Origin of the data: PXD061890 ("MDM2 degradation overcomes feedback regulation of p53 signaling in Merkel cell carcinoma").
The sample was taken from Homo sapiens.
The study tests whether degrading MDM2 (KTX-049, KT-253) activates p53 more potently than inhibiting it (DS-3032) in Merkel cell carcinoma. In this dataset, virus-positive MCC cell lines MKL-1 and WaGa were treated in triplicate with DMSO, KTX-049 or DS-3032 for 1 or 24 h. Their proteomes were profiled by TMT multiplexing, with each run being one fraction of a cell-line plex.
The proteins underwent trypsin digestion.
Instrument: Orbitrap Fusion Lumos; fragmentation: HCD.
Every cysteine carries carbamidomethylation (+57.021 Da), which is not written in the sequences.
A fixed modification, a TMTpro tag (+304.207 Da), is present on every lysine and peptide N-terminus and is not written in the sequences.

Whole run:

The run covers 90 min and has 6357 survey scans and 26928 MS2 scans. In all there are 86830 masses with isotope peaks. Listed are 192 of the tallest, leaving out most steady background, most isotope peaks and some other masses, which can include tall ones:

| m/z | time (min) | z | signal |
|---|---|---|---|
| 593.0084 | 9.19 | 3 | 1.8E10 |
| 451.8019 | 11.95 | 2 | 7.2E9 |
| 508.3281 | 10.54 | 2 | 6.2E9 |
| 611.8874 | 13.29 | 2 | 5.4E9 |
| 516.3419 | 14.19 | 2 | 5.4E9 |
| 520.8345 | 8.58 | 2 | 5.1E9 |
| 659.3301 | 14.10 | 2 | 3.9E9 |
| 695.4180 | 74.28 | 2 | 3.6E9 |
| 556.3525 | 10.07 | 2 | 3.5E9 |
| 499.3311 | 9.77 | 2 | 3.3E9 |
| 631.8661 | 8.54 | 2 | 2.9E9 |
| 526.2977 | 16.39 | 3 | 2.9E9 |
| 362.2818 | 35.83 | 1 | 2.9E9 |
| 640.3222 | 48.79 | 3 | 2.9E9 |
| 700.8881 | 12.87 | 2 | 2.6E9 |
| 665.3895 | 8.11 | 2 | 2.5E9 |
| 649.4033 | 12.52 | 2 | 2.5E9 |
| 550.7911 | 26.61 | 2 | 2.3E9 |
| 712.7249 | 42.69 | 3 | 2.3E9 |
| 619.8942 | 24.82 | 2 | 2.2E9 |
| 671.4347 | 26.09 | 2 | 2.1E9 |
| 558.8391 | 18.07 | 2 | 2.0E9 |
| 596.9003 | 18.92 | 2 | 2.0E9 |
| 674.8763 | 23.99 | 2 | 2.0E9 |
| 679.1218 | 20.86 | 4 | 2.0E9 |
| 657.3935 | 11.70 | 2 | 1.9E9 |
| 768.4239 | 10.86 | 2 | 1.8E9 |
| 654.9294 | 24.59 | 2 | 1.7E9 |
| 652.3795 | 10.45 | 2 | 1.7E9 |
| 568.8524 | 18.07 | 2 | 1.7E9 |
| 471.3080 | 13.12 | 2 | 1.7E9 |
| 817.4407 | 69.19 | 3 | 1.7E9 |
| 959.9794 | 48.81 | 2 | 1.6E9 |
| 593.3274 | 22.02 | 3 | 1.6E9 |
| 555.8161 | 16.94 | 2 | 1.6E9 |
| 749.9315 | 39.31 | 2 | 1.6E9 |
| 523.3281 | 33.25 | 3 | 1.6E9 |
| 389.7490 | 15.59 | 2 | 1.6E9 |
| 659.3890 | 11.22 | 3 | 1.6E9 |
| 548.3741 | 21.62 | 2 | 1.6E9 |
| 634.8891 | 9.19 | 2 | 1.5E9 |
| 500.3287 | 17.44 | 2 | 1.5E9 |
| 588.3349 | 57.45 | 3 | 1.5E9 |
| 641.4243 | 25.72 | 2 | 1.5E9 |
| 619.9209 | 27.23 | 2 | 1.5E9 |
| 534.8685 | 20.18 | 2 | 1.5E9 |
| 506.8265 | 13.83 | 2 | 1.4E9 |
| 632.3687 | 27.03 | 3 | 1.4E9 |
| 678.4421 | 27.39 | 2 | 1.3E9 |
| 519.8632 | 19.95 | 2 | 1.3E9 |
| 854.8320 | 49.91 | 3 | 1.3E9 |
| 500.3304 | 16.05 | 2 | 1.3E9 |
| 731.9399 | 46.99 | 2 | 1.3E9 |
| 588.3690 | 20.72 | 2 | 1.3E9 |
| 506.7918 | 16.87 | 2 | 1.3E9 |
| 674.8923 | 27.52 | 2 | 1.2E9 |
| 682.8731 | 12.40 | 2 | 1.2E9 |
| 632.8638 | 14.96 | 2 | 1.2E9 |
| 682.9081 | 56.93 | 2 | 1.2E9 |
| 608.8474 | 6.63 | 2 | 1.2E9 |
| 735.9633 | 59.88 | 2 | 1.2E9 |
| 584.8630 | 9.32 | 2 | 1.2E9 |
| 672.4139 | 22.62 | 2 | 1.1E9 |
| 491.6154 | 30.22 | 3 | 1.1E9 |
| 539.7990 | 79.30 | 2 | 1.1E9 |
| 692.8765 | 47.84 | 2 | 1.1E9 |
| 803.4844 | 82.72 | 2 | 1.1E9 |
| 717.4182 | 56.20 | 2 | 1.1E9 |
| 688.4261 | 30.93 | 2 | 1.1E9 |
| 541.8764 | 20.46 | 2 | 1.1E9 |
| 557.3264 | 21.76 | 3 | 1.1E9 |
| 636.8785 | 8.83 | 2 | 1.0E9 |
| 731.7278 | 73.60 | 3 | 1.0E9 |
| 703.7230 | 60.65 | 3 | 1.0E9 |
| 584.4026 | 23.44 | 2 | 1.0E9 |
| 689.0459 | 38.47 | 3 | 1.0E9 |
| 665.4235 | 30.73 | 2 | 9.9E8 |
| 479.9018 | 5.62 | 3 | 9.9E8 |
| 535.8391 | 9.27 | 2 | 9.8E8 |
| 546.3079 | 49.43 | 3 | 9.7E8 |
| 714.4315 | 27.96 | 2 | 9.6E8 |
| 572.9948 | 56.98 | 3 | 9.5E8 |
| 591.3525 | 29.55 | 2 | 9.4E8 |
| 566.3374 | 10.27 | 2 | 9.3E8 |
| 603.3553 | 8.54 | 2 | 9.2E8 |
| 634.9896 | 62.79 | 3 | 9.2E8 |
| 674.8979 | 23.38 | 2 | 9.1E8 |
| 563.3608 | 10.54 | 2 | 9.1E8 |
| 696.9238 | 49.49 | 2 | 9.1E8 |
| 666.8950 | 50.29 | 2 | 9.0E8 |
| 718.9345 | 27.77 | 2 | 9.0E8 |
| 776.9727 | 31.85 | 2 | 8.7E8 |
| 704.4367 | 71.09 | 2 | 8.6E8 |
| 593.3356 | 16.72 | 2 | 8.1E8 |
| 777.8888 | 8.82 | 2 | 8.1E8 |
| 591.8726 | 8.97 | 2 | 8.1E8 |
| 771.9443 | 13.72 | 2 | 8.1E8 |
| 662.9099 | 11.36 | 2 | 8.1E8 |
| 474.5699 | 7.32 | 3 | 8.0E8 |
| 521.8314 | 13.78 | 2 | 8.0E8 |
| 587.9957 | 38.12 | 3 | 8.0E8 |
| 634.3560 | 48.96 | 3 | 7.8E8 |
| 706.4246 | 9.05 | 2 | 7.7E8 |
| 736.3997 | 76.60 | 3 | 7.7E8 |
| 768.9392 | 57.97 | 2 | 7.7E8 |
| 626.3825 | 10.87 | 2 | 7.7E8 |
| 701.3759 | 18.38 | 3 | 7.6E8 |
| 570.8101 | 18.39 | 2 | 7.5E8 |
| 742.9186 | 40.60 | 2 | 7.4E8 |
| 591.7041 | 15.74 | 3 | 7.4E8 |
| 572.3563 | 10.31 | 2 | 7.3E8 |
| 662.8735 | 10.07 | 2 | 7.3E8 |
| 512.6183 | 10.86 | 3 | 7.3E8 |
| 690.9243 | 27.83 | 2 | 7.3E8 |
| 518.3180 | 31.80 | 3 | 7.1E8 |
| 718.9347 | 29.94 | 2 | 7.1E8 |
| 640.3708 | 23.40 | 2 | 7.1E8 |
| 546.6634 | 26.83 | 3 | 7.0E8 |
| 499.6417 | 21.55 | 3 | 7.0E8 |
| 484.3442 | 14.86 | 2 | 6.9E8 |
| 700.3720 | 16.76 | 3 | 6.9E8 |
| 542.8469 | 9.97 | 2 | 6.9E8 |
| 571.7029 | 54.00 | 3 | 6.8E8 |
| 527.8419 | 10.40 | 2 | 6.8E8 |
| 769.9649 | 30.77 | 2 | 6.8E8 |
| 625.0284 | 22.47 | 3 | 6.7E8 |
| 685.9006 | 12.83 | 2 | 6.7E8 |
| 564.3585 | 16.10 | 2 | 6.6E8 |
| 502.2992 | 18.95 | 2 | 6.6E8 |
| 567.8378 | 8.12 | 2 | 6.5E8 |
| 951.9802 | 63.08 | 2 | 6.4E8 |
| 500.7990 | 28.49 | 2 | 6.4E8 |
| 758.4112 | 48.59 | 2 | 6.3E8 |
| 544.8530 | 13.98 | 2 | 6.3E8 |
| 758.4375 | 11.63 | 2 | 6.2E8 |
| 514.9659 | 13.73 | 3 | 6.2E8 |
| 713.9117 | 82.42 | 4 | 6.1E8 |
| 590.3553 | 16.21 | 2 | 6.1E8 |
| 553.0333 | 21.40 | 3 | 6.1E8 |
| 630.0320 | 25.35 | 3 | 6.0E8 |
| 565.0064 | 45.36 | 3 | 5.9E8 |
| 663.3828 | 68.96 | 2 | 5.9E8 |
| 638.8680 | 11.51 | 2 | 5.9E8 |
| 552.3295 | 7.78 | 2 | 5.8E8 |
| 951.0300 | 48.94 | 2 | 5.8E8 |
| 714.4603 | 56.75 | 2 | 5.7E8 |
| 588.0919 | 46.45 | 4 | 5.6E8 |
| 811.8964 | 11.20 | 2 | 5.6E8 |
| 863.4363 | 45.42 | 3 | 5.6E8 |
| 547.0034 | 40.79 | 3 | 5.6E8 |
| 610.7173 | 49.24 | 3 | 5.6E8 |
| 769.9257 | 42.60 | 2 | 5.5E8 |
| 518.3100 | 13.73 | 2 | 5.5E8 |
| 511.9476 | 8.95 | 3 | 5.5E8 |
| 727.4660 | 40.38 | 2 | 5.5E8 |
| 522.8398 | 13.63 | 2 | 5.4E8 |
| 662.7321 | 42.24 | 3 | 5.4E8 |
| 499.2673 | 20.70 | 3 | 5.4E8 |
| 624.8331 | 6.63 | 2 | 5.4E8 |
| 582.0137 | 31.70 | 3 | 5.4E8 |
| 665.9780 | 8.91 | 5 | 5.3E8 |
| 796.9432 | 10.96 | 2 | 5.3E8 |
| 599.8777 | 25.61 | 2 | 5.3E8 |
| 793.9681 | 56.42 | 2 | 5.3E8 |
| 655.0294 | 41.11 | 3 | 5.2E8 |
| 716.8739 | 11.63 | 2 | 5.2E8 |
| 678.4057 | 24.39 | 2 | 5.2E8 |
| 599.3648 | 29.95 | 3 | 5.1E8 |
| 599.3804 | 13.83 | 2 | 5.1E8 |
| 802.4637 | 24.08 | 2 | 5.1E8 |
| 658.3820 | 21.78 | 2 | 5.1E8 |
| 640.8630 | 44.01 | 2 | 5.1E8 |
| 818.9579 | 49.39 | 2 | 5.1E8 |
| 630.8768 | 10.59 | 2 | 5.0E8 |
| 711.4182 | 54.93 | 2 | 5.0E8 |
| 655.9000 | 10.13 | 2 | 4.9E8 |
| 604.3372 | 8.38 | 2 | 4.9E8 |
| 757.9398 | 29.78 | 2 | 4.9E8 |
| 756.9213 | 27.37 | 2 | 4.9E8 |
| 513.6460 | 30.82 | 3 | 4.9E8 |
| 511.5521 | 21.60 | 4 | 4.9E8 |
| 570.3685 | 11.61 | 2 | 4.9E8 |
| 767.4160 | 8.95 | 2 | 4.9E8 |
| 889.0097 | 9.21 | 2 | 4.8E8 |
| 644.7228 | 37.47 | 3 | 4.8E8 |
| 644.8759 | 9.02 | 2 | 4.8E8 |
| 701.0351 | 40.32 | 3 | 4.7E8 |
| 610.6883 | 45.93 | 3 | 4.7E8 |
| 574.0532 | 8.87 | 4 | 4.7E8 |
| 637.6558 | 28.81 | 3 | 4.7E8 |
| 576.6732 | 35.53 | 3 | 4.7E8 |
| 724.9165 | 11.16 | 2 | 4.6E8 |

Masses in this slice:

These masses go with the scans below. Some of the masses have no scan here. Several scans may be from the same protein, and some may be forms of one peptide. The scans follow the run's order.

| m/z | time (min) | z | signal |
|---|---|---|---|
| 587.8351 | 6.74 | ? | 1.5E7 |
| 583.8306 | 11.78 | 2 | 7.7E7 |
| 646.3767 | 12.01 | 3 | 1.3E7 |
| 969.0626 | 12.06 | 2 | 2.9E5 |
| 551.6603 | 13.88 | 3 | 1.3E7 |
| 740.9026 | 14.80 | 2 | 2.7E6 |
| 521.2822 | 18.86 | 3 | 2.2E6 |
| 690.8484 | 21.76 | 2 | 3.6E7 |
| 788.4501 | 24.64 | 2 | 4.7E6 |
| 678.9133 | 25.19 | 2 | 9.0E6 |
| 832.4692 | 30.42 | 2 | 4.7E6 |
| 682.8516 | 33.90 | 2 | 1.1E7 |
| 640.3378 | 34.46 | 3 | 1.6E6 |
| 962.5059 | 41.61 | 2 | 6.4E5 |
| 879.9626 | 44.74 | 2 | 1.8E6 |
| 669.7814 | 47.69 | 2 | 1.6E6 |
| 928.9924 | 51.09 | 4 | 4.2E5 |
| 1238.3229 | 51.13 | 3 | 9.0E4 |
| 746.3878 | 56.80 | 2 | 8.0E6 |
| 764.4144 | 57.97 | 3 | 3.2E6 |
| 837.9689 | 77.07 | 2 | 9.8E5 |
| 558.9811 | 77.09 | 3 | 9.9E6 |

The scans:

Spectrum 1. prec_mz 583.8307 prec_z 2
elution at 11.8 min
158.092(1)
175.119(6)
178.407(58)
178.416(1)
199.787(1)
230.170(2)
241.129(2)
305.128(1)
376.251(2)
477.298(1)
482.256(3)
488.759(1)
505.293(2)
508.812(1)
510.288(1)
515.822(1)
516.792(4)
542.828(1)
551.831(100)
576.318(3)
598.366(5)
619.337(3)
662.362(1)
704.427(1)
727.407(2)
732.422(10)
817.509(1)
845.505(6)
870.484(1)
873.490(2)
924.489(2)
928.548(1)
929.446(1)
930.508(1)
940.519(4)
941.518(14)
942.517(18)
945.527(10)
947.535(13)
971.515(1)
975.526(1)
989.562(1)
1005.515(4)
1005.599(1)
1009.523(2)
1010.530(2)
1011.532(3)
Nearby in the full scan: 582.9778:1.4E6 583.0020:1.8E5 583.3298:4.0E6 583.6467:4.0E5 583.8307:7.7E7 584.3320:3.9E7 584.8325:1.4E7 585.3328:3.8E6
Rank 1: AEGGLLM[Oxidation]R
Certainty: 90%
Protein: Chromosome transmission fidelity protein 18 homolog (CHTF18, Q8WVB6)
Identified fragments:
158.092(1) y1-NH3
175.119(6) y1
178.407(58) n/a
178.416(1) n/a
199.787(1) n/a
230.170(2) n/a
241.129(2) n/a
305.128(1) y2-NH3
376.251(2) b1
477.298(1) a2
482.256(3) n/a
488.759(1) n/a
505.293(2) b2
508.812(1) n/a
510.288(1) n/a
515.822(1) n/a
516.792(4) n/a
542.828(1) n/a
551.831(100) parent-CH4SO^2+
576.318(3) n/a
598.366(5) y6-CH4SO
619.337(3) b4
662.362(1) y6
704.427(1) a5
727.407(2) y7-CH4SO
732.422(10) b5
817.509(1) a6
845.505(6) b6
870.484(1) n/a
873.490(2) n/a
924.489(2) n/a
928.548(1) n/a
929.446(1) n/a
930.508(1) n/a
940.519(4) n/a
941.518(14) n/a
942.517(18) n/a
945.527(10) n/a
947.535(13) n/a
971.515(1) n/a
975.526(1) n/a
989.562(1) n/a
1005.515(4) n/a
1005.599(1) n/a
1009.523(2) n/a
1010.530(2) n/a
1011.532(3) n/a

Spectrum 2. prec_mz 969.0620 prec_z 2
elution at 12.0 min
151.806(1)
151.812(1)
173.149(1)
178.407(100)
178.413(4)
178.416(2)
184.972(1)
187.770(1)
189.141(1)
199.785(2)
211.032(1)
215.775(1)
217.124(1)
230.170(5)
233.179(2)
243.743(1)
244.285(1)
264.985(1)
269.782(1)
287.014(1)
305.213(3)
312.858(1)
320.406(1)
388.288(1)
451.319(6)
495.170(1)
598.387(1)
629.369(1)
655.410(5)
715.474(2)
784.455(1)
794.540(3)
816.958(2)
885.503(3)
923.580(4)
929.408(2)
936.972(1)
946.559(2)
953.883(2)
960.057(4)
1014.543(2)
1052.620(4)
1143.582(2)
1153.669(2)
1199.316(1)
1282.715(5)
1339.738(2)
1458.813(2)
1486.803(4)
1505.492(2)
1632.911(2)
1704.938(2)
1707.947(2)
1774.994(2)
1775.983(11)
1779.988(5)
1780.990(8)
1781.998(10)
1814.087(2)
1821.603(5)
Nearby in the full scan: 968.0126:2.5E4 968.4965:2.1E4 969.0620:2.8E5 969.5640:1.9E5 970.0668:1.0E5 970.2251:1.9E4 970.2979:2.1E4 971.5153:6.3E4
Rank 1: GKEETEGFK
Certainty: 99%
Protein: Parafibromin (CDC73, Q6P1J9)
Identified fragments:
151.806(1) n/a
151.812(1) n/a
173.149(1) n/a
178.407(100) n/a
178.413(4) n/a
178.416(2) n/a
184.972(1) n/a
187.770(1) n/a
189.141(1) n/a
199.785(2) n/a
211.032(1) n/a
215.775(1) n/a
217.124(1) n/a
230.170(5) n/a
233.179(2) n/a
243.743(1) n/a
244.285(1) n/a
264.985(1) n/a
269.782(1) n/a
287.014(1) n/a
305.213(3) intact tag
312.858(1) n/a
320.406(1) n/a
388.288(1) n/a
451.319(6) y1
495.170(1) n/a
598.387(1) y2
629.369(1) n/a
655.410(5) y3
715.474(2) n/a
784.455(1) y4
794.540(3) b2
816.958(2) n/a
885.503(3) y5
923.580(4) b3
929.408(2) n/a
936.972(1) n/a
946.559(2) n/a
953.883(2) n/a
960.057(4) parent-H2O^2+
1014.543(2) y6
1052.620(4) b4
1143.582(2) y7
1153.669(2) b5
1199.316(1) n/a
1282.715(5) b6
1339.738(2) b7
1458.813(2) a8
1486.803(4) b8
1505.492(2) n/a
1632.911(2) n/a
1704.938(2) n/a
1707.947(2) n/a
1774.994(2) n/a
1775.983(11) n/a
1779.988(5) n/a
1780.990(8) n/a
1781.998(10) n/a
1814.087(2) n/a
1821.603(5) n/a

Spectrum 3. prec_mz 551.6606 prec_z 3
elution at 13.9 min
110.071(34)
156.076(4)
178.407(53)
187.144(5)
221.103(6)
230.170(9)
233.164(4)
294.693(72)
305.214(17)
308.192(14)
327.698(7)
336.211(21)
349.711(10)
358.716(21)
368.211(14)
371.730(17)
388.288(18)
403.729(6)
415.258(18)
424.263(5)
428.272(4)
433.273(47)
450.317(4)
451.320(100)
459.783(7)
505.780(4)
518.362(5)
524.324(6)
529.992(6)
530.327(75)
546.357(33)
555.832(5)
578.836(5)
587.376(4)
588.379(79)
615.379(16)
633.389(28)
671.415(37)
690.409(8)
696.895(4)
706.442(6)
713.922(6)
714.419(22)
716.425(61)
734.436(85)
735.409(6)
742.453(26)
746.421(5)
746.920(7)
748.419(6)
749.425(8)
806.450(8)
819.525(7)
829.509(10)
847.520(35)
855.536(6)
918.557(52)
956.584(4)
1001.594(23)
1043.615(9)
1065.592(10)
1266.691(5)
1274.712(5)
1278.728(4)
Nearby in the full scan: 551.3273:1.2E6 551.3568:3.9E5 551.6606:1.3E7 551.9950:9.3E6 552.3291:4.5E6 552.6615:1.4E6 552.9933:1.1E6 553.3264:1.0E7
Rank 1: QISTLAM[Oxidation]HK
Certainty: 99%
Protein: Zinc finger protein 143 (ZNF143, P52747)
Identified fragments:
110.071(34) imm(H)
156.076(4) n/a
178.407(53) n/a
187.144(5) n/a
221.103(6) n/a
230.170(9) n/a
233.164(4) n/a
294.693(72) y2^2+
305.214(17) intact tag
308.192(14) n/a
327.698(7) n/a
336.211(21) y3-CH4SO^2+
349.711(10) n/a
358.716(21) n/a
368.211(14) y3^2+
371.730(17) y4-CH4SO^2+
388.288(18) n/a
403.729(6) y4^2+
415.258(18) n/a
424.263(5) n/a
428.272(4) n/a
433.273(47) b1
450.317(4) n/a
451.320(100) y1
459.783(7) n/a
505.780(4) n/a
518.362(5) a2
524.324(6) n/a
529.992(6) n/a
530.327(75) parent-CH4SO^3+
546.357(33) b2
555.832(5) n/a
578.836(5) n/a
587.376(4) n/a
588.379(79) y2
615.379(16) b3-H2O
633.389(28) b3
671.415(37) y3-CH4SO
690.409(8) n/a
696.895(4) n/a
706.442(6) a4
713.922(6) n/a
714.419(22) n/a
716.425(61) b4-H2O
734.436(85) b4
735.409(6) y3
742.453(26) y4-CH4SO
746.421(5) n/a
746.920(7) n/a
748.419(6) n/a
749.425(8) n/a
806.450(8) y4
819.525(7) a5
829.509(10) b5-H2O
847.520(35) b5
855.536(6) y5-CH4SO
918.557(52) b6
956.584(4) y6-CH4SO
1001.594(23) b7-CH4SO
1043.615(9) y7-CH4SO
1065.592(10) b7
1266.691(5) n/a
1274.712(5) n/a
1278.728(4) n/a

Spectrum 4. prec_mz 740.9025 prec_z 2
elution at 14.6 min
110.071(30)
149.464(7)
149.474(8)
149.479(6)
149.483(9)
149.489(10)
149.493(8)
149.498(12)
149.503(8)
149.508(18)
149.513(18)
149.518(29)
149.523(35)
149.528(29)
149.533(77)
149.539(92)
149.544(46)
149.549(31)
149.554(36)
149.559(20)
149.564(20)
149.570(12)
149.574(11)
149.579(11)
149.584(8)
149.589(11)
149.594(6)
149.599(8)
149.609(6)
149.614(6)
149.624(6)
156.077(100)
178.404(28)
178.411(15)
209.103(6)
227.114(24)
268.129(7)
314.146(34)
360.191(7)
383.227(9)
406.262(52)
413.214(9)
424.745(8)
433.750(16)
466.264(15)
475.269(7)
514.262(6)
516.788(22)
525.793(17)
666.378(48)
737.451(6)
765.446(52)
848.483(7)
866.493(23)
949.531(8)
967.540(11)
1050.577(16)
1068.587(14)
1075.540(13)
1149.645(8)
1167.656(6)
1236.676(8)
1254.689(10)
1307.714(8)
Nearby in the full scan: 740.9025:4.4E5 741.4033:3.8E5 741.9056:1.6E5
Rank 1: TPYVTTTVSAH
Certainty: 99%
Protein: Gamma-tubulin complex component 2 (TUBGCP2, Q9BSJ2)
Identified fragments:
110.071(30) imm(H)
149.464(7) n/a
149.474(8) n/a
149.479(6) n/a
149.483(9) n/a
149.489(10) n/a
149.493(8) n/a
149.498(12) n/a
149.503(8) n/a
149.508(18) n/a
149.513(18) n/a
149.518(29) n/a
149.523(35) n/a
149.528(29) n/a
149.533(77) n/a
149.539(92) n/a
149.544(46) n/a
149.549(31) n/a
149.554(36) n/a
149.559(20) n/a
149.564(20) n/a
149.570(12) n/a
149.574(11) n/a
149.579(11) n/a
149.584(8) n/a
149.589(11) n/a
149.594(6) n/a
149.599(8) n/a
149.609(6) n/a
149.614(6) n/a
149.624(6) n/a
156.077(100) y1
178.404(28) n/a
178.411(15) n/a
209.103(6) y2-H2O
227.114(24) y2
268.129(7) n/a
314.146(34) y3
360.191(7) internal-PYV
383.227(9) n/a
406.262(52) b1
413.214(9) y4
424.745(8) n/a
433.750(16) n/a
466.264(15) n/a
475.269(7) n/a
514.262(6) y5
516.788(22) n/a
525.793(17) n/a
666.378(48) b3
737.451(6) a4
765.446(52) b4
848.483(7) b5-H2O
866.493(23) b5
949.531(8) b6-H2O
967.540(11) b6
1050.577(16) b7-H2O
1068.587(14) b7
1075.540(13) y10
1149.645(8) b8-H2O
1167.656(6) b8
1236.676(8) b9-H2O
1254.689(10) b9
1307.714(8) b10-H2O

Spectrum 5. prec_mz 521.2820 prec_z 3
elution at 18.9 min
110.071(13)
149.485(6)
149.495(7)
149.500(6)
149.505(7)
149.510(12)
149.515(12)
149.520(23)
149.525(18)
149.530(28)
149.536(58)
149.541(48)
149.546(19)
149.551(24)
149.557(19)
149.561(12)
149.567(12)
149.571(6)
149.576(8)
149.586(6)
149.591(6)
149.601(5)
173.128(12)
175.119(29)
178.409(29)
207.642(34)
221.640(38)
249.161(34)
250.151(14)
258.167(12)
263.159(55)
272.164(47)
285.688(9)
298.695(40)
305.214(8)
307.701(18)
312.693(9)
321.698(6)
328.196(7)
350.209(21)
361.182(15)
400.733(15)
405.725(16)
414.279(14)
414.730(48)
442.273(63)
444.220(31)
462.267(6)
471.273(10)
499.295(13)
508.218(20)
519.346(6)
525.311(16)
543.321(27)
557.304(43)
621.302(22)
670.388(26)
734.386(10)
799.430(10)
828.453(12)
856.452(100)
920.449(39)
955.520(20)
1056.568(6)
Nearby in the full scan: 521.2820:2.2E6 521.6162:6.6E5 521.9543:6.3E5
Rank 1: HTVGELLM[Oxidation]ADR
Certainty: 99%
Protein: Sodium-dependent multivitamin transporter (SLC5A6, Q9Y289)
Identified fragments:
110.071(13) imm(H)
149.485(6) n/a
149.495(7) n/a
149.500(6) n/a
149.505(7) n/a
149.510(12) n/a
149.515(12) n/a
149.520(23) n/a
149.525(18) n/a
149.530(28) n/a
149.536(58) n/a
149.541(48) n/a
149.546(19) n/a
149.551(24) n/a
149.557(19) n/a
149.561(12) n/a
149.567(12) n/a
149.571(6) n/a
149.576(8) n/a
149.586(6) n/a
149.591(6) n/a
149.601(5) n/a
173.128(12) n/a
175.119(29) y1
178.409(29) n/a
207.642(34) n/a
221.640(38) b1^2+
249.161(34) n/a
250.151(14) n/a
258.167(12) n/a
263.159(55) b2-H2O^2+
272.164(47) b2^2+
285.688(9) n/a
298.695(40) n/a
305.214(8) intact tag
307.701(18) n/a
312.693(9) b3-H2O^2+
321.698(6) b3^2+
328.196(7) n/a
350.209(21) b4^2+
361.182(15) y3
400.733(15) n/a
405.725(16) b5-H2O^2+
414.279(14) a1
414.730(48) b5^2+
442.273(63) b1
444.220(31) y4-CH4SO
462.267(6) b6-H2O^2+
471.273(10) b6^2+
499.295(13) n/a
508.218(20) y4
519.346(6) n/a
525.311(16) b2-H2O
543.321(27) b2
557.304(43) y5-CH4SO
621.302(22) y5
670.388(26) y6-CH4SO
734.386(10) y6
799.430(10) y7-CH4SO
828.453(12) b5
856.452(100) y8-CH4SO
920.449(39) y8
955.520(20) y9-CH4SO
1056.568(6) y10-CH4SO

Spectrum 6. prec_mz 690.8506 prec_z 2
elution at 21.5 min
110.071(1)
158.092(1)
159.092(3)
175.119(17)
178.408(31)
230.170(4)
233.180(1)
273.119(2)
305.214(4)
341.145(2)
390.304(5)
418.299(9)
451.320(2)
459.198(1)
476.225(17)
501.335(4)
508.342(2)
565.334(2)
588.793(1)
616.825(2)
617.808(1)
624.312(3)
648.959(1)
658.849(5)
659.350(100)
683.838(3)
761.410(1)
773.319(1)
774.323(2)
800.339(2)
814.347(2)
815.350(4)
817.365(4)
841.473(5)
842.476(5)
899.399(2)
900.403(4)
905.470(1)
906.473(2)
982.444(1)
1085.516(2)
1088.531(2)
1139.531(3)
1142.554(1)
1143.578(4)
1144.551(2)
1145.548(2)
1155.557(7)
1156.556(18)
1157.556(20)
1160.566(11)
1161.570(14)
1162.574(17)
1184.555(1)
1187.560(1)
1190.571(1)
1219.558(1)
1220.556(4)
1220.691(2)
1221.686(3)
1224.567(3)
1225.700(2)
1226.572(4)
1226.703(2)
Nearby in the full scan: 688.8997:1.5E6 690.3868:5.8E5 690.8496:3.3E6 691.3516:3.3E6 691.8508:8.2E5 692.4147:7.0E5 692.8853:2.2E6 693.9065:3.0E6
Rank 1: LM[Oxidation]PQDWDR
Certainty: 95%
Protein: Parafibromin (CDC73, Q6P1J9)
Identified fragments:
110.071(1) n/a
158.092(1) y1-NH3
159.092(3) imm(W)
175.119(17) y1
178.408(31) n/a
230.170(4) n/a
233.180(1) n/a
273.119(2) y2-NH3
305.214(4) intact tag
341.145(2) n/a
390.304(5) a1
418.299(9) b1
451.320(2) n/a
459.198(1) y3-NH3
476.225(17) y3
501.335(4) b2-CH4SO
508.342(2) n/a
565.334(2) b2
588.793(1) n/a
616.825(2) n/a
617.808(1) n/a
624.312(3) n/a
648.959(1) n/a
658.849(5) parent-CH4SO^2+
659.350(100) n/a
683.838(3) n/a
761.410(1) n/a
773.319(1) n/a
774.323(2) n/a
800.339(2) n/a
814.347(2) n/a
815.350(4) n/a
817.365(4) n/a
841.473(5) b5-CH4SO
842.476(5) n/a
899.399(2) y7-CH4SO
900.403(4) n/a
905.470(1) b5
906.473(2) n/a
982.444(1) n/a
1085.516(2) n/a
1088.531(2) n/a
1139.531(3) n/a
1142.554(1) n/a
1143.578(4) n/a
1144.551(2) n/a
1145.548(2) n/a
1155.557(7) n/a
1156.556(18) n/a
1157.556(20) n/a
1160.566(11) n/a
1161.570(14) n/a
1162.574(17) n/a
1184.555(1) n/a
1187.560(1) n/a
1190.571(1) n/a
1219.558(1) n/a
1220.556(4) n/a
1220.691(2) n/a
1221.686(3) n/a
1224.567(3) n/a
1225.700(2) n/a
1226.572(4) n/a
1226.703(2) n/a

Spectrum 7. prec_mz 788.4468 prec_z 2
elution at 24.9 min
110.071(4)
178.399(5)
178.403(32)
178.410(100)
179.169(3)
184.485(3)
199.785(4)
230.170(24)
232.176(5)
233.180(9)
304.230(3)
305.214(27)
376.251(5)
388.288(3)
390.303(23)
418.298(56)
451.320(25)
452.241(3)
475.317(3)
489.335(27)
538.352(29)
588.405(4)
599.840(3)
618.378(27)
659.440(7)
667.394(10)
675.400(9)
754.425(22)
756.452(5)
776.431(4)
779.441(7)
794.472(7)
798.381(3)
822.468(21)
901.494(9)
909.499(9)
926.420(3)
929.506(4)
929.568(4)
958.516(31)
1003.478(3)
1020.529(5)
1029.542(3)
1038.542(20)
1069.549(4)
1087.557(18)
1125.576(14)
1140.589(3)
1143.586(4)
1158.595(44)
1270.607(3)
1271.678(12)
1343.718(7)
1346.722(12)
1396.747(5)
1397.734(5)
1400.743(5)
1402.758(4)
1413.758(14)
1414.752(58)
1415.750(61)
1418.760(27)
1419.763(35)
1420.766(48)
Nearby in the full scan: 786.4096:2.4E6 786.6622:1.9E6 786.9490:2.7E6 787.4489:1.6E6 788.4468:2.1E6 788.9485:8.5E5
Rank 1: IAEGFSESK
Certainty: 99%
Protein: BTB/POZ domain-containing protein KCTD3 (KCTD3, Q9Y597)
Identified fragments:
110.071(4) n/a
178.399(5) n/a
178.403(32) n/a
178.410(100) n/a
179.169(3) n/a
184.485(3) n/a
199.785(4) n/a
230.170(24) n/a
232.176(5) n/a
233.180(9) n/a
304.230(3) n/a
305.214(27) intact tag
376.251(5) n/a
388.288(3) n/a
390.303(23) a1
418.298(56) b1
451.320(25) y1
452.241(3) n/a
475.317(3) n/a
489.335(27) b2
538.352(29) y2
588.405(4) n/a
599.840(3) n/a
618.378(27) b3
659.440(7) n/a
667.394(10) y3
675.400(9) b4
754.425(22) y4
756.452(5) n/a
776.431(4) n/a
779.441(7) parent-H2O^2+
794.472(7) a5
798.381(3) n/a
822.468(21) b5
901.494(9) y5
909.499(9) b6
926.420(3) n/a
929.506(4) n/a
929.568(4) n/a
958.516(31) y6
1003.478(3) n/a
1020.529(5) b7-H2O
1029.542(3) n/a
1038.542(20) b7
1069.549(4) y7-H2O
1087.557(18) y7
1125.576(14) b8
1140.589(3) y8-H2O
1143.586(4) n/a
1158.595(44) y8
1270.607(3) n/a
1271.678(12) n/a
1343.718(7) n/a
1346.722(12) n/a
1396.747(5) n/a
1397.734(5) n/a
1400.743(5) n/a
1402.758(4) n/a
1413.758(14) n/a
1414.752(58) n/a
1415.750(61) n/a
1418.760(27) n/a
1419.763(35) n/a
1420.766(48) n/a

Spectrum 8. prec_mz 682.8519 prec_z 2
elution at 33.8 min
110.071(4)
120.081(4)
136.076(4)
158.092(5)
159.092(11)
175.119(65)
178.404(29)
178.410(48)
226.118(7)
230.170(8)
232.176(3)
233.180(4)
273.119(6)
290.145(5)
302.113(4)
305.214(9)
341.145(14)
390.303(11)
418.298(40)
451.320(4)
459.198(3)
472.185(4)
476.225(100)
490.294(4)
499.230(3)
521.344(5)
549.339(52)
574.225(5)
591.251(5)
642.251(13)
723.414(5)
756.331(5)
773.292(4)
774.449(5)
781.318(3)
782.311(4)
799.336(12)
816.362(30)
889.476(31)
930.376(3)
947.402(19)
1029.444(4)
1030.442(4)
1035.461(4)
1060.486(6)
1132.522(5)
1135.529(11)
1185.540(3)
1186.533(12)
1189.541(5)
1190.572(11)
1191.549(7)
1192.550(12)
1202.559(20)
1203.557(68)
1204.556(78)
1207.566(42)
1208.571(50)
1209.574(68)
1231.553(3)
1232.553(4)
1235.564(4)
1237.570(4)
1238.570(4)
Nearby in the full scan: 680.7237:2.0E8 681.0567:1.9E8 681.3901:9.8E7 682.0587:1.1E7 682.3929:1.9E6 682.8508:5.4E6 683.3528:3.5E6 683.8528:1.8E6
Against scan 6, this peptide measures about 16.00 Da lighter. Shared peaks include that scan's b1, y1 and y3. Moved by the same mass: that scan's b2 to 549.339, b5 to 889.476.
Rank 1: LMPQDWDR
Certainty: 99%
Protein: Parafibromin (CDC73, Q6P1J9)
Identified fragments:
110.071(4) n/a
120.081(4) n/a
136.076(4) n/a
158.092(5) y1-NH3
159.092(11) imm(W)
175.119(65) y1
178.404(29) n/a
178.410(48) n/a
226.118(7) internal-PQ
230.170(8) n/a
232.176(3) n/a
233.180(4) n/a
273.119(6) y2-NH3
290.145(5) y2
302.113(4) internal-DW
305.214(9) intact tag
341.145(14) internal-PQD
390.303(11) a1
418.298(40) b1
451.320(4) n/a
459.198(3) y3-NH3
472.185(4) internal-MPQD
476.225(100) y3
490.294(4) n/a
499.230(3) n/a
521.344(5) a2
549.339(52) b2
574.225(5) y4-NH3
591.251(5) y4
642.251(13) internal-PQDWD
723.414(5) n/a
756.331(5) n/a
773.292(4) n/a
774.449(5) b4
781.318(3) n/a
782.311(4) n/a
799.336(12) y6-NH3
816.362(30) y6
889.476(31) b5
930.376(3) y7-NH3
947.402(19) y7
1029.444(4) n/a
1030.442(4) n/a
1035.461(4) n/a
1060.486(6) n/a
1132.522(5) n/a
1135.529(11) n/a
1185.540(3) n/a
1186.533(12) n/a
1189.541(5) n/a
1190.572(11) b7
1191.549(7) n/a
1192.550(12) n/a
1202.559(20) n/a
1203.557(68) n/a
1204.556(78) n/a
1207.566(42) n/a
1208.571(50) n/a
1209.574(68) n/a
1231.553(3) n/a
1232.553(4) n/a
1235.564(4) n/a
1237.570(4) n/a
1238.570(4) n/a

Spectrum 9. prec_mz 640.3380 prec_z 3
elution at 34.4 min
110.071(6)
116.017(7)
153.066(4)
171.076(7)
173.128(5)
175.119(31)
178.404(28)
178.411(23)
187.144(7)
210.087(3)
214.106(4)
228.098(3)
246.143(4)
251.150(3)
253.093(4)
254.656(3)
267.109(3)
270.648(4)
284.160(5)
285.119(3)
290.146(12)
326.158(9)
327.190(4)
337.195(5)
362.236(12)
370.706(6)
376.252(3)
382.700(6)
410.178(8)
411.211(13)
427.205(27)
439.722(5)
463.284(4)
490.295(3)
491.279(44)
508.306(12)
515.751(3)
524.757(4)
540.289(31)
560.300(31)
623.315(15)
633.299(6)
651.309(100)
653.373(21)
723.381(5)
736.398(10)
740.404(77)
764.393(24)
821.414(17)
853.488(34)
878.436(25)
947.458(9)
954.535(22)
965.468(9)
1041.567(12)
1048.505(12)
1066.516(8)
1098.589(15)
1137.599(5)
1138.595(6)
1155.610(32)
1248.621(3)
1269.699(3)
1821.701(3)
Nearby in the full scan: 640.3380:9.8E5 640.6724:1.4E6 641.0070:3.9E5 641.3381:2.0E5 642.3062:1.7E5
Rank 1: GECLGGSTLSLLHDR
Certainty: 99%
Protein: Gamma-tubulin complex component 2 (TUBGCP2, Q9BSJ2)
Identified fragments:
110.071(6) imm(H)
116.017(7) n/a
153.066(4) n/a
171.076(7) n/a
173.128(5) n/a
175.119(31) y1
178.404(28) n/a
178.411(23) n/a
187.144(7) n/a
210.087(3) n/a
214.106(4) y3^2+
228.098(3) n/a
246.143(4) n/a
251.150(3) internal-LH
253.093(4) internal-HD
254.656(3) n/a
267.109(3) n/a
270.648(4) y4^2+
284.160(5) n/a
285.119(3) n/a
290.146(12) y2
326.158(9) n/a
327.190(4) y5^2+
337.195(5) n/a
362.236(12) b1
370.706(6) y6^2+
376.252(3) n/a
382.700(6) n/a
410.178(8) y3-NH3
411.211(13) n/a
427.205(27) y3
439.722(5) n/a
463.284(4) a2
490.295(3) n/a
491.279(44) b2
508.306(12) n/a
515.751(3) n/a
524.757(4) n/a
540.289(31) y4
560.300(31) n/a
623.315(15) a3
633.299(6) b3-H2O
651.309(100) b3
653.373(21) y5
723.381(5) y6-NH3
736.398(10) a4
740.404(77) y6
764.393(24) b4
821.414(17) b5
853.488(34) y7
878.436(25) b6
947.458(9) b7-H2O
954.535(22) y8
965.468(9) b7
1041.567(12) y9
1048.505(12) b8-H2O
1066.516(8) b8
1098.589(15) y10
1137.599(5) y11-H2O
1138.595(6) y11-NH3
1155.610(32) y11
1248.621(3) b10-H2O
1269.699(3) n/a
1821.701(3) n/a

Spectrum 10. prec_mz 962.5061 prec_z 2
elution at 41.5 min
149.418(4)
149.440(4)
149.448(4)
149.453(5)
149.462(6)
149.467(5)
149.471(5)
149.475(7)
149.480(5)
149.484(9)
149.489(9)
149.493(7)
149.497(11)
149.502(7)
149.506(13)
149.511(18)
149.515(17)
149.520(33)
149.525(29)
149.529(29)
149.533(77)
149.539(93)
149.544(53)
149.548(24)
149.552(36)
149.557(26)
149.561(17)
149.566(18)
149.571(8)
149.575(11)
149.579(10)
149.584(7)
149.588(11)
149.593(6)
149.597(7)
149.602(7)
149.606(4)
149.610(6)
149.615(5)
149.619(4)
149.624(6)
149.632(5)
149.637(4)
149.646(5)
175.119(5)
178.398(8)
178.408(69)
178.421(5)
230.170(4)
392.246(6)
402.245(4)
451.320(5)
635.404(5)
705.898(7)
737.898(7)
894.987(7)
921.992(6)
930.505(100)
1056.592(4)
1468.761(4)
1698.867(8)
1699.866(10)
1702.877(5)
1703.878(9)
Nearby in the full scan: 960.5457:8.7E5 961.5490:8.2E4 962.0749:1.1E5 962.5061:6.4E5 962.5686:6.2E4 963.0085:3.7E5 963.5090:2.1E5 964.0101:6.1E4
Rank 1: SSM[Oxidation]NQLQQWVNLR
Certainty: 90%
Protein: Pleckstrin homology domain-containing family A member 6 (PLEKHA6, Q9Y2H5)
Identified fragments:
149.418(4) n/a
149.440(4) n/a
149.448(4) n/a
149.453(5) n/a
149.462(6) n/a
149.467(5) n/a
149.471(5) n/a
149.475(7) n/a
149.480(5) n/a
149.484(9) n/a
149.489(9) n/a
149.493(7) n/a
149.497(11) n/a
149.502(7) n/a
149.506(13) n/a
149.511(18) n/a
149.515(17) n/a
149.520(33) n/a
149.525(29) n/a
149.529(29) n/a
149.533(77) n/a
149.539(93) n/a
149.544(53) n/a
149.548(24) n/a
149.552(36) n/a
149.557(26) n/a
149.561(17) n/a
149.566(18) n/a
149.571(8) n/a
149.575(11) n/a
149.579(10) n/a
149.584(7) n/a
149.588(11) n/a
149.593(6) n/a
149.597(7) n/a
149.602(7) n/a
149.606(4) n/a
149.610(6) n/a
149.615(5) n/a
149.619(4) n/a
149.624(6) n/a
149.632(5) n/a
149.637(4) n/a
149.646(5) n/a
175.119(5) y1
178.398(8) n/a
178.408(69) n/a
178.421(5) n/a
230.170(4) n/a
392.246(6) b1
402.245(4) y3
451.320(5) n/a
635.404(5) n/a
705.898(7) n/a
737.898(7) n/a
894.987(7) n/a
921.992(6) n/a
930.505(100) parent-CH4SO^2+
1056.592(4) y8
1468.761(4) y12-CH4SO
1698.867(8) n/a
1699.866(10) n/a
1702.877(5) n/a
1703.878(9) n/a

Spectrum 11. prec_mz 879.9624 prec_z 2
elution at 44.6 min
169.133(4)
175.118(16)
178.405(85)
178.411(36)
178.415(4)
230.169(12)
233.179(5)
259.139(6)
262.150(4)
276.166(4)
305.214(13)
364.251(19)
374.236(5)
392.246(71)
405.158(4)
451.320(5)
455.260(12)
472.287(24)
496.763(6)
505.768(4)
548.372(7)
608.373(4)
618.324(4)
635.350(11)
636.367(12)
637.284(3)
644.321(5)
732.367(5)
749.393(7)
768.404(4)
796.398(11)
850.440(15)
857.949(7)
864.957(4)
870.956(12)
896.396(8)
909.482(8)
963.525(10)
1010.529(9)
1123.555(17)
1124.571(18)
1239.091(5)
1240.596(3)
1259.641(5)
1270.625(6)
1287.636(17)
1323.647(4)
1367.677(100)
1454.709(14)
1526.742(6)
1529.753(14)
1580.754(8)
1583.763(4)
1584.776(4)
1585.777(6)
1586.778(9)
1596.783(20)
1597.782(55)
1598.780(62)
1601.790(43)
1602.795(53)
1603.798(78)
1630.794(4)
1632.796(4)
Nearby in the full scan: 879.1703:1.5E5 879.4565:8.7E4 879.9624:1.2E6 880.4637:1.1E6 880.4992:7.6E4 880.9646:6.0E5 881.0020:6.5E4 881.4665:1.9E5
Rank 1: SPFCLTNYPVTR
Certainty: 99%
Protein: Post-GPI attachment to proteins factor 6 (PGAP6, Q9HCN3)
Identified fragments:
169.133(4) n/a
175.118(16) y1
178.405(85) n/a
178.411(36) n/a
178.415(4) n/a
230.169(12) n/a
233.179(5) n/a
259.139(6) y2-NH3
262.150(4) n/a
276.166(4) y2
305.214(13) intact tag
364.251(19) a1
374.236(5) n/a
392.246(71) b1
405.158(4) internal-PFC
451.320(5) n/a
455.260(12) y4-NH3
472.287(24) y4
496.763(6) n/a
505.768(4) n/a
548.372(7) n/a
608.373(4) a3
618.324(4) y5-NH3
635.350(11) y5
636.367(12) b3
637.284(3) n/a
644.321(5) n/a
732.367(5) y6-NH3
749.393(7) y6
768.404(4) a4
796.398(11) b4
850.440(15) y7
857.949(7) n/a
864.957(4) n/a
870.956(12) parent-H2O^2+
896.396(8) n/a
909.482(8) b5
963.525(10) y8
1010.529(9) b6
1123.555(17) y9
1124.571(18) b7
1239.091(5) n/a
1240.596(3) n/a
1259.641(5) a8
1270.625(6) y10
1287.636(17) b8
1323.647(4) n/a
1367.677(100) y11
1454.709(14) n/a
1526.742(6) n/a
1529.753(14) n/a
1580.754(8) n/a
1583.763(4) n/a
1584.776(4) n/a
1585.777(6) n/a
1586.778(9) n/a
1596.783(20) n/a
1597.782(55) n/a
1598.780(62) n/a
1601.790(43) n/a
1602.795(53) n/a
1603.798(78) n/a
1630.794(4) n/a
1632.796(4) n/a

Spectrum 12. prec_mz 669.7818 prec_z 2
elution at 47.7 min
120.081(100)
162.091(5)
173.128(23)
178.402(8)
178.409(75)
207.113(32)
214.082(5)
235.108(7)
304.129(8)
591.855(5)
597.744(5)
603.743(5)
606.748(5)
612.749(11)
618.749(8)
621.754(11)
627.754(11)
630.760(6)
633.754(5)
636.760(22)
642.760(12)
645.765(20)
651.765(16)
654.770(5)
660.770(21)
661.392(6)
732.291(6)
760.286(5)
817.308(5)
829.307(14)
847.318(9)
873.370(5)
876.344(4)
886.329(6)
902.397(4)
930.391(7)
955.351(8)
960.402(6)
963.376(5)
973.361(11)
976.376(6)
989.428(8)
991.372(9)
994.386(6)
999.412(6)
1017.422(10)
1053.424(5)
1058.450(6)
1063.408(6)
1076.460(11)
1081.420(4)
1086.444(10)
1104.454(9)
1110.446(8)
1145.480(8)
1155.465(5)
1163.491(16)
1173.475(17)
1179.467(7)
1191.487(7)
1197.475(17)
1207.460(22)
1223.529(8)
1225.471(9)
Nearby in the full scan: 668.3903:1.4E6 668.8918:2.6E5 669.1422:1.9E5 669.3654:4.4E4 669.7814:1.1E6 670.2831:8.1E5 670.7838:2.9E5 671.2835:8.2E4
Rank 1: none found

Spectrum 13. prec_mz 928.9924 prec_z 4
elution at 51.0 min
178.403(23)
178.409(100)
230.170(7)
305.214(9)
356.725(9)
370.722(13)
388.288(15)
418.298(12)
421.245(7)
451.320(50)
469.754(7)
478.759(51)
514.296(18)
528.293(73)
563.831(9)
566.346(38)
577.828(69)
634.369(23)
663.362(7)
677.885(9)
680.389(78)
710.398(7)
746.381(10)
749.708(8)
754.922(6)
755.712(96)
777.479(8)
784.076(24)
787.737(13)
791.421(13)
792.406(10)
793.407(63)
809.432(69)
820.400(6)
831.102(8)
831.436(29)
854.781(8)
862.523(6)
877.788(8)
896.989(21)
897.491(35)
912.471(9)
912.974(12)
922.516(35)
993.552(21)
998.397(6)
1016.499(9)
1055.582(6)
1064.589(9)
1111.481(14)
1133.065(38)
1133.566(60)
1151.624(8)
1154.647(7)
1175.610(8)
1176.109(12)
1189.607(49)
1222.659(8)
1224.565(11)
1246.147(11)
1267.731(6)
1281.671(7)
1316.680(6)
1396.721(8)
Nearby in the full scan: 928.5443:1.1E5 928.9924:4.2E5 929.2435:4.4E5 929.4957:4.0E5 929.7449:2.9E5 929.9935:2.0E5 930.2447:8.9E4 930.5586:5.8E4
Rank 1: LQGHTDVVISTACHPTENIIASAALENDK
Certainty: 99%
Protein: WD repeat-containing protein 5 (WDR5, P61964)
Identified fragments:
178.403(23) n/a
178.409(100) n/a
230.170(7) n/a
305.214(9) intact tag
356.725(9) n/a
370.722(13) b4^2+
388.288(15) n/a
418.298(12) b1
421.245(7) b5^2+
451.320(50) y1
469.754(7) b6-H2O^2+
478.759(51) b6^2+
514.296(18) n/a
528.293(73) b7^2+
563.831(9) n/a
566.346(38) y2
577.828(69) b8^2+
634.369(23) b9^2+
663.362(7) y3-NH3
677.885(9) b10^2+
680.389(78) y3
710.398(7) n/a
746.381(10) n/a
749.708(8) n/a
754.922(6) b12-H2O^2+
755.712(96) b18^3+
777.479(8) n/a
784.076(24) n/a
787.737(13) n/a
791.421(13) y4-H2O
792.406(10) y4-NH3
793.407(63) b19^3+
809.432(69) y4
820.400(6) n/a
831.102(8) b20^3+
831.436(29) n/a
854.781(8) b21^3+
862.523(6) n/a
877.788(8) n/a
896.989(21) y14^2+
897.491(35) y14^2+ isotope
912.471(9) b14^2+
912.974(12) b14^2+ isotope
922.516(35) y5
993.552(21) y6
998.397(6) n/a
1016.499(9) n/a
1055.582(6) b7
1064.589(9) y7
1111.481(14) n/a
1133.065(38) b18^2+
1133.566(60) b18^2+ isotope
1151.624(8) y8
1154.647(7) b8
1175.610(8) n/a
1176.109(12) n/a
1189.607(49) b19^2+
1222.659(8) y9
1224.565(11) n/a
1246.147(11) b20^2+
1267.731(6) b9
1281.671(7) b21^2+
1316.680(6) b22-NH3^2+
1396.721(8) n/a

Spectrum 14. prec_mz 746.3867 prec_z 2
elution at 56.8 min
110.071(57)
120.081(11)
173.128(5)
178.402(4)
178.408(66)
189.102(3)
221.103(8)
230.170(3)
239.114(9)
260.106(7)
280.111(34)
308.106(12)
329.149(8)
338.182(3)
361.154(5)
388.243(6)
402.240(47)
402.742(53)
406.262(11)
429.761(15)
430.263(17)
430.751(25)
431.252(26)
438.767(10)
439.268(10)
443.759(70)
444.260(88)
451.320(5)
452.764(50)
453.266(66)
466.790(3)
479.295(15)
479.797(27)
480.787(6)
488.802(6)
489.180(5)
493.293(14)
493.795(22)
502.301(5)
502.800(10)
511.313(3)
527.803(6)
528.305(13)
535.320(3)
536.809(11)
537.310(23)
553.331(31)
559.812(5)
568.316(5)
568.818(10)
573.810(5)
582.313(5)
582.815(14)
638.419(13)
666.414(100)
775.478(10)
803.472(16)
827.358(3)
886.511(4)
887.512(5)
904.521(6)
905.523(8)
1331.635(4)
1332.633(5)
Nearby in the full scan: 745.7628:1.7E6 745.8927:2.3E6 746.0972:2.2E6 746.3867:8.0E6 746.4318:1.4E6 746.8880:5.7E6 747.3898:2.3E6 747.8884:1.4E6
Rank 1: TFLHTVCFY
Certainty: 99%
Protein: RNA polymerase II subunit A C-terminal domain phosphatase SSU72 (SSU72, Q9NP77)
Identified fragments:
110.071(57) imm(H)
120.081(11) imm(F)
173.128(5) n/a
178.402(4) n/a
178.408(66) n/a
189.102(3) n/a
221.103(8) n/a
230.170(3) n/a
239.114(9) n/a
260.106(7) n/a
280.111(34) n/a
308.106(12) n/a
329.149(8) y2
338.182(3) internal-HTV
361.154(5) internal-TVC
388.243(6) n/a
402.240(47) b4^2+
402.742(53) n/a
406.262(11) b1
429.761(15) n/a
430.263(17) n/a
430.751(25) n/a
431.252(26) n/a
438.767(10) n/a
439.268(10) n/a
443.759(70) b5-H2O^2+
444.260(88) n/a
451.320(5) n/a
452.764(50) b5^2+
453.266(66) n/a
466.790(3) n/a
479.295(15) n/a
479.797(27) n/a
480.787(6) n/a
488.802(6) n/a
489.180(5) y3
493.293(14) b6-H2O^2+
493.795(22) n/a
502.301(5) b6^2+
502.800(10) n/a
511.313(3) n/a
527.803(6) n/a
528.305(13) n/a
535.320(3) b2-H2O
536.809(11) n/a
537.310(23) n/a
553.331(31) b2
559.812(5) n/a
568.316(5) n/a
568.818(10) n/a
573.810(5) n/a
582.313(5) b7^2+
582.815(14) n/a
638.419(13) a3
666.414(100) b3
775.478(10) a4
803.472(16) b4
827.358(3) n/a
886.511(4) b5-H2O
887.512(5) n/a
904.521(6) b5
905.523(8) n/a
1331.635(4) n/a
1332.633(5) n/a

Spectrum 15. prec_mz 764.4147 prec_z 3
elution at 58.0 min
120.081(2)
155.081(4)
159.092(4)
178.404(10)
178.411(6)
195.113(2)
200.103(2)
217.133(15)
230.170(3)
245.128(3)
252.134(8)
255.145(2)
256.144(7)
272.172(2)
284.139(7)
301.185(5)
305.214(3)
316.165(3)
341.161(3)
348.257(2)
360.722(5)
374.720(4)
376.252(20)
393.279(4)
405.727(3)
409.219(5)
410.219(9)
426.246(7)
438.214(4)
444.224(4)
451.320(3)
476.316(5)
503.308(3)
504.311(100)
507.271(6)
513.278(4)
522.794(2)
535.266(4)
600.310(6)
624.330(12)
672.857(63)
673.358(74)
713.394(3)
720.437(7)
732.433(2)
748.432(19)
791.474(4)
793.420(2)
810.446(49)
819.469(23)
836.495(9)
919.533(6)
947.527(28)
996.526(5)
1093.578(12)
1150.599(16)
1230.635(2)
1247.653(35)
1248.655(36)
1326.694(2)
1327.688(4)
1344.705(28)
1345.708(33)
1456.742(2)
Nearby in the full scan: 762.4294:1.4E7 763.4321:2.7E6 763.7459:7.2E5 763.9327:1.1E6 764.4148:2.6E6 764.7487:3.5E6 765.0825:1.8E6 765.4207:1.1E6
Rank 1: AQPFAQPPGPWPLSSPGPR
Certainty: 99%
Protein: MAPK regulated corepressor interacting protein 2 (MCRIP2, Q9BUT9)
Identified fragments:
120.081(2) imm(F)
155.081(4) internal-PG
159.092(4) imm(W)
178.404(10) n/a
178.411(6) n/a
195.113(2) internal-PP
200.103(2) internal-AQ
217.133(15) internal-PF-CO
230.170(3) n/a
245.128(3) internal-PF
252.134(8) internal-PPG
255.145(2) y2-NH3
256.144(7) internal-PW-CO
272.172(2) y2
284.139(7) internal-PW
301.185(5) n/a
305.214(3) intact tag
316.165(3) internal-PFA
341.161(3) internal-GPW
348.257(2) a1
360.722(5) n/a
374.720(4) n/a
376.252(20) b1
393.279(4) n/a
405.727(3) y8^2+
409.219(5) y4-NH3
410.219(9) n/a
426.246(7) y4
438.214(4) internal-PGPW
444.224(4) internal-QPFA
451.320(3) n/a
476.316(5) a2
503.308(3) n/a
504.311(100) b2
507.271(6) n/a
513.278(4) y5
522.794(2) n/a
535.266(4) internal-PPGPW
600.310(6) y6
624.330(12) y12^2+
672.857(63) y13^2+
673.358(74) y13^2+ isotope
713.394(3) y7
720.437(7) a4
732.433(2) n/a
748.432(19) b4
791.474(4) a5
793.420(2) y8-NH3
810.446(49) y8
819.469(23) b5
836.495(9) n/a
919.533(6) a6
947.527(28) b6
996.526(5) y9
1093.578(12) y10
1150.599(16) y11
1230.635(2) y12-NH3
1247.653(35) y12
1248.655(36) y12 isotope
1326.694(2) y13-H2O
1327.688(4) y13-NH3
1344.705(28) y13
1345.708(33) y13 isotope
1456.742(2) n/a

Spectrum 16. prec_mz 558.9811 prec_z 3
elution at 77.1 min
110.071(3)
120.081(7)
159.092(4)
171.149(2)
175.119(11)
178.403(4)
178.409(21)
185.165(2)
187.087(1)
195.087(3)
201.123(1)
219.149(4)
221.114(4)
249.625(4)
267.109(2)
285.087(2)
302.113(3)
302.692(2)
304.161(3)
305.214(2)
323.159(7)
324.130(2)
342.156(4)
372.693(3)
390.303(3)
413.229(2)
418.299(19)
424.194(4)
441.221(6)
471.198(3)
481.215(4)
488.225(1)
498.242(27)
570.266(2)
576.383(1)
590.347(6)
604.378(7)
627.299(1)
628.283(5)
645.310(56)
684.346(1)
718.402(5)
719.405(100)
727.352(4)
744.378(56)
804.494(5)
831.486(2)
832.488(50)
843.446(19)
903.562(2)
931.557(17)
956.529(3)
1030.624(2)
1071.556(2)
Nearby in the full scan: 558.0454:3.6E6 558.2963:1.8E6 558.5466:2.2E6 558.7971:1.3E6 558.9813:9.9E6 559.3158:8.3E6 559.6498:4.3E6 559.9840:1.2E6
Rank 1: LWDLVVFGHER
Certainty: 99%
Protein: Chromosome transmission fidelity protein 18 homolog (CHTF18, Q8WVB6)
Identified fragments:
110.071(3) imm(H)
120.081(7) imm(F)
159.092(4) imm(W)
171.149(2) n/a
175.119(11) y1
178.403(4) n/a
178.409(21) n/a
185.165(2) n/a
187.087(1) n/a
195.087(3) internal-GH
201.123(1) n/a
219.149(4) n/a
221.114(4) y3^2+
249.625(4) y4^2+
267.109(2) internal-HE
285.087(2) n/a
302.113(3) internal-WD
302.692(2) n/a
304.161(3) y2
305.214(2) intact tag
323.159(7) y5^2+
324.130(2) internal-GHE
342.156(4) internal-FGH
372.693(3) y6^2+
390.303(3) a1
413.229(2) n/a
418.299(19) b1
424.194(4) y3-NH3
441.221(6) y3
471.198(3) internal-FGHE
481.215(4) y4-NH3
488.225(1) n/a
498.242(27) y4
570.266(2) n/a
576.383(1) a2
590.347(6) n/a
604.378(7) b2
627.299(1) y5-H2O
628.283(5) y5-NH3
645.310(56) y5
684.346(1) n/a
718.402(5) n/a
719.405(100) b3
727.352(4) y6-NH3
744.378(56) y6
804.494(5) a4
831.486(2) n/a
832.488(50) b4
843.446(19) y7
903.562(2) a5
931.557(17) b5
956.529(3) y8
1030.624(2) b6
1071.556(2) y9

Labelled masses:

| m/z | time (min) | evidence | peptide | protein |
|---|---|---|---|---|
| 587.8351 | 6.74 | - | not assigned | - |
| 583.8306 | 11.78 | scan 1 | AEGGLLM[Oxidation]R | CHTF18 |
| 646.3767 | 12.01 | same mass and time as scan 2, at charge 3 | GKEETEGFK | CDC73 |
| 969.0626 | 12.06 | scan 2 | GKEETEGFK | CDC73 |
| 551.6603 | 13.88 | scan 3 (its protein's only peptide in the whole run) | QISTLAM[Oxidation]HK | ZNF143 (rests on one peptide) |
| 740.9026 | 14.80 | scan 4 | TPYVTTTVSAH | TUBGCP2 |
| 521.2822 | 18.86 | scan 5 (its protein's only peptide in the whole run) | HTVGELLM[Oxidation]ADR | SLC5A6 (rests on one peptide) |
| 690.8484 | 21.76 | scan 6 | LM[Oxidation]PQDWDR | CDC73 |
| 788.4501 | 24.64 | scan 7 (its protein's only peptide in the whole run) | IAEGFSESK | KCTD3 (rests on one peptide) |
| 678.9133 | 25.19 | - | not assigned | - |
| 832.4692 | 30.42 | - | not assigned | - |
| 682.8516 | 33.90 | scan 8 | LMPQDWDR | CDC73 |
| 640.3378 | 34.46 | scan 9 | GECLGGSTLSLLHDR | TUBGCP2 |
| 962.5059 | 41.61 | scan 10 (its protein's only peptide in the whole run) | SSM[Oxidation]NQLQQWVNLR | PLEKHA6 (rests on one peptide) |
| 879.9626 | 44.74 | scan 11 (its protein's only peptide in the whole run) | SPFCLTNYPVTR | PGAP6 (rests on one peptide) |
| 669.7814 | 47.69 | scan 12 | not assigned | - |
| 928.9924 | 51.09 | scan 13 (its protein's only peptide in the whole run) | LQGHTDVVISTACHPTENIIASAALENDK | WDR5 (rests on one peptide) |
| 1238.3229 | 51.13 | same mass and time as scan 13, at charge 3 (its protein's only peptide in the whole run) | LQGHTDVVISTACHPTENIIASAALENDK | WDR5 (rests on one peptide) |
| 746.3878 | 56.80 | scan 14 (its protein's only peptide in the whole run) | TFLHTVCFY | SSU72 (rests on one peptide) |
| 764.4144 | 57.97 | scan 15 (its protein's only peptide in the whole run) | AQPFAQPPGPWPLSSPGPR | MCRIP2 (rests on one peptide) |
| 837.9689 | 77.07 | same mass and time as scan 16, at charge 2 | LWDLVVFGHER | CHTF18 |
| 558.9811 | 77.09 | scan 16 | LWDLVVFGHER | CHTF18 |

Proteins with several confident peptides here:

- Scans 1 and 16: 2 peptides of Chromosome transmission fidelity protein 18 homolog (CHTF18, Q8WVB6). These scans cover residues 310-320 and 477-484 of its 975 residues.
- Scans 2, 6 and 8: 2 peptides of Parafibromin (CDC73, Q6P1J9). These scans cover residues 300-308 and 434-441 of its 531 residues.
- Scans 4 and 9: 2 peptides of Gamma-tubulin complex component 2 (TUBGCP2, Q9BSJ2). These scans cover residues 37-47 and 348-362 of its 902 residues.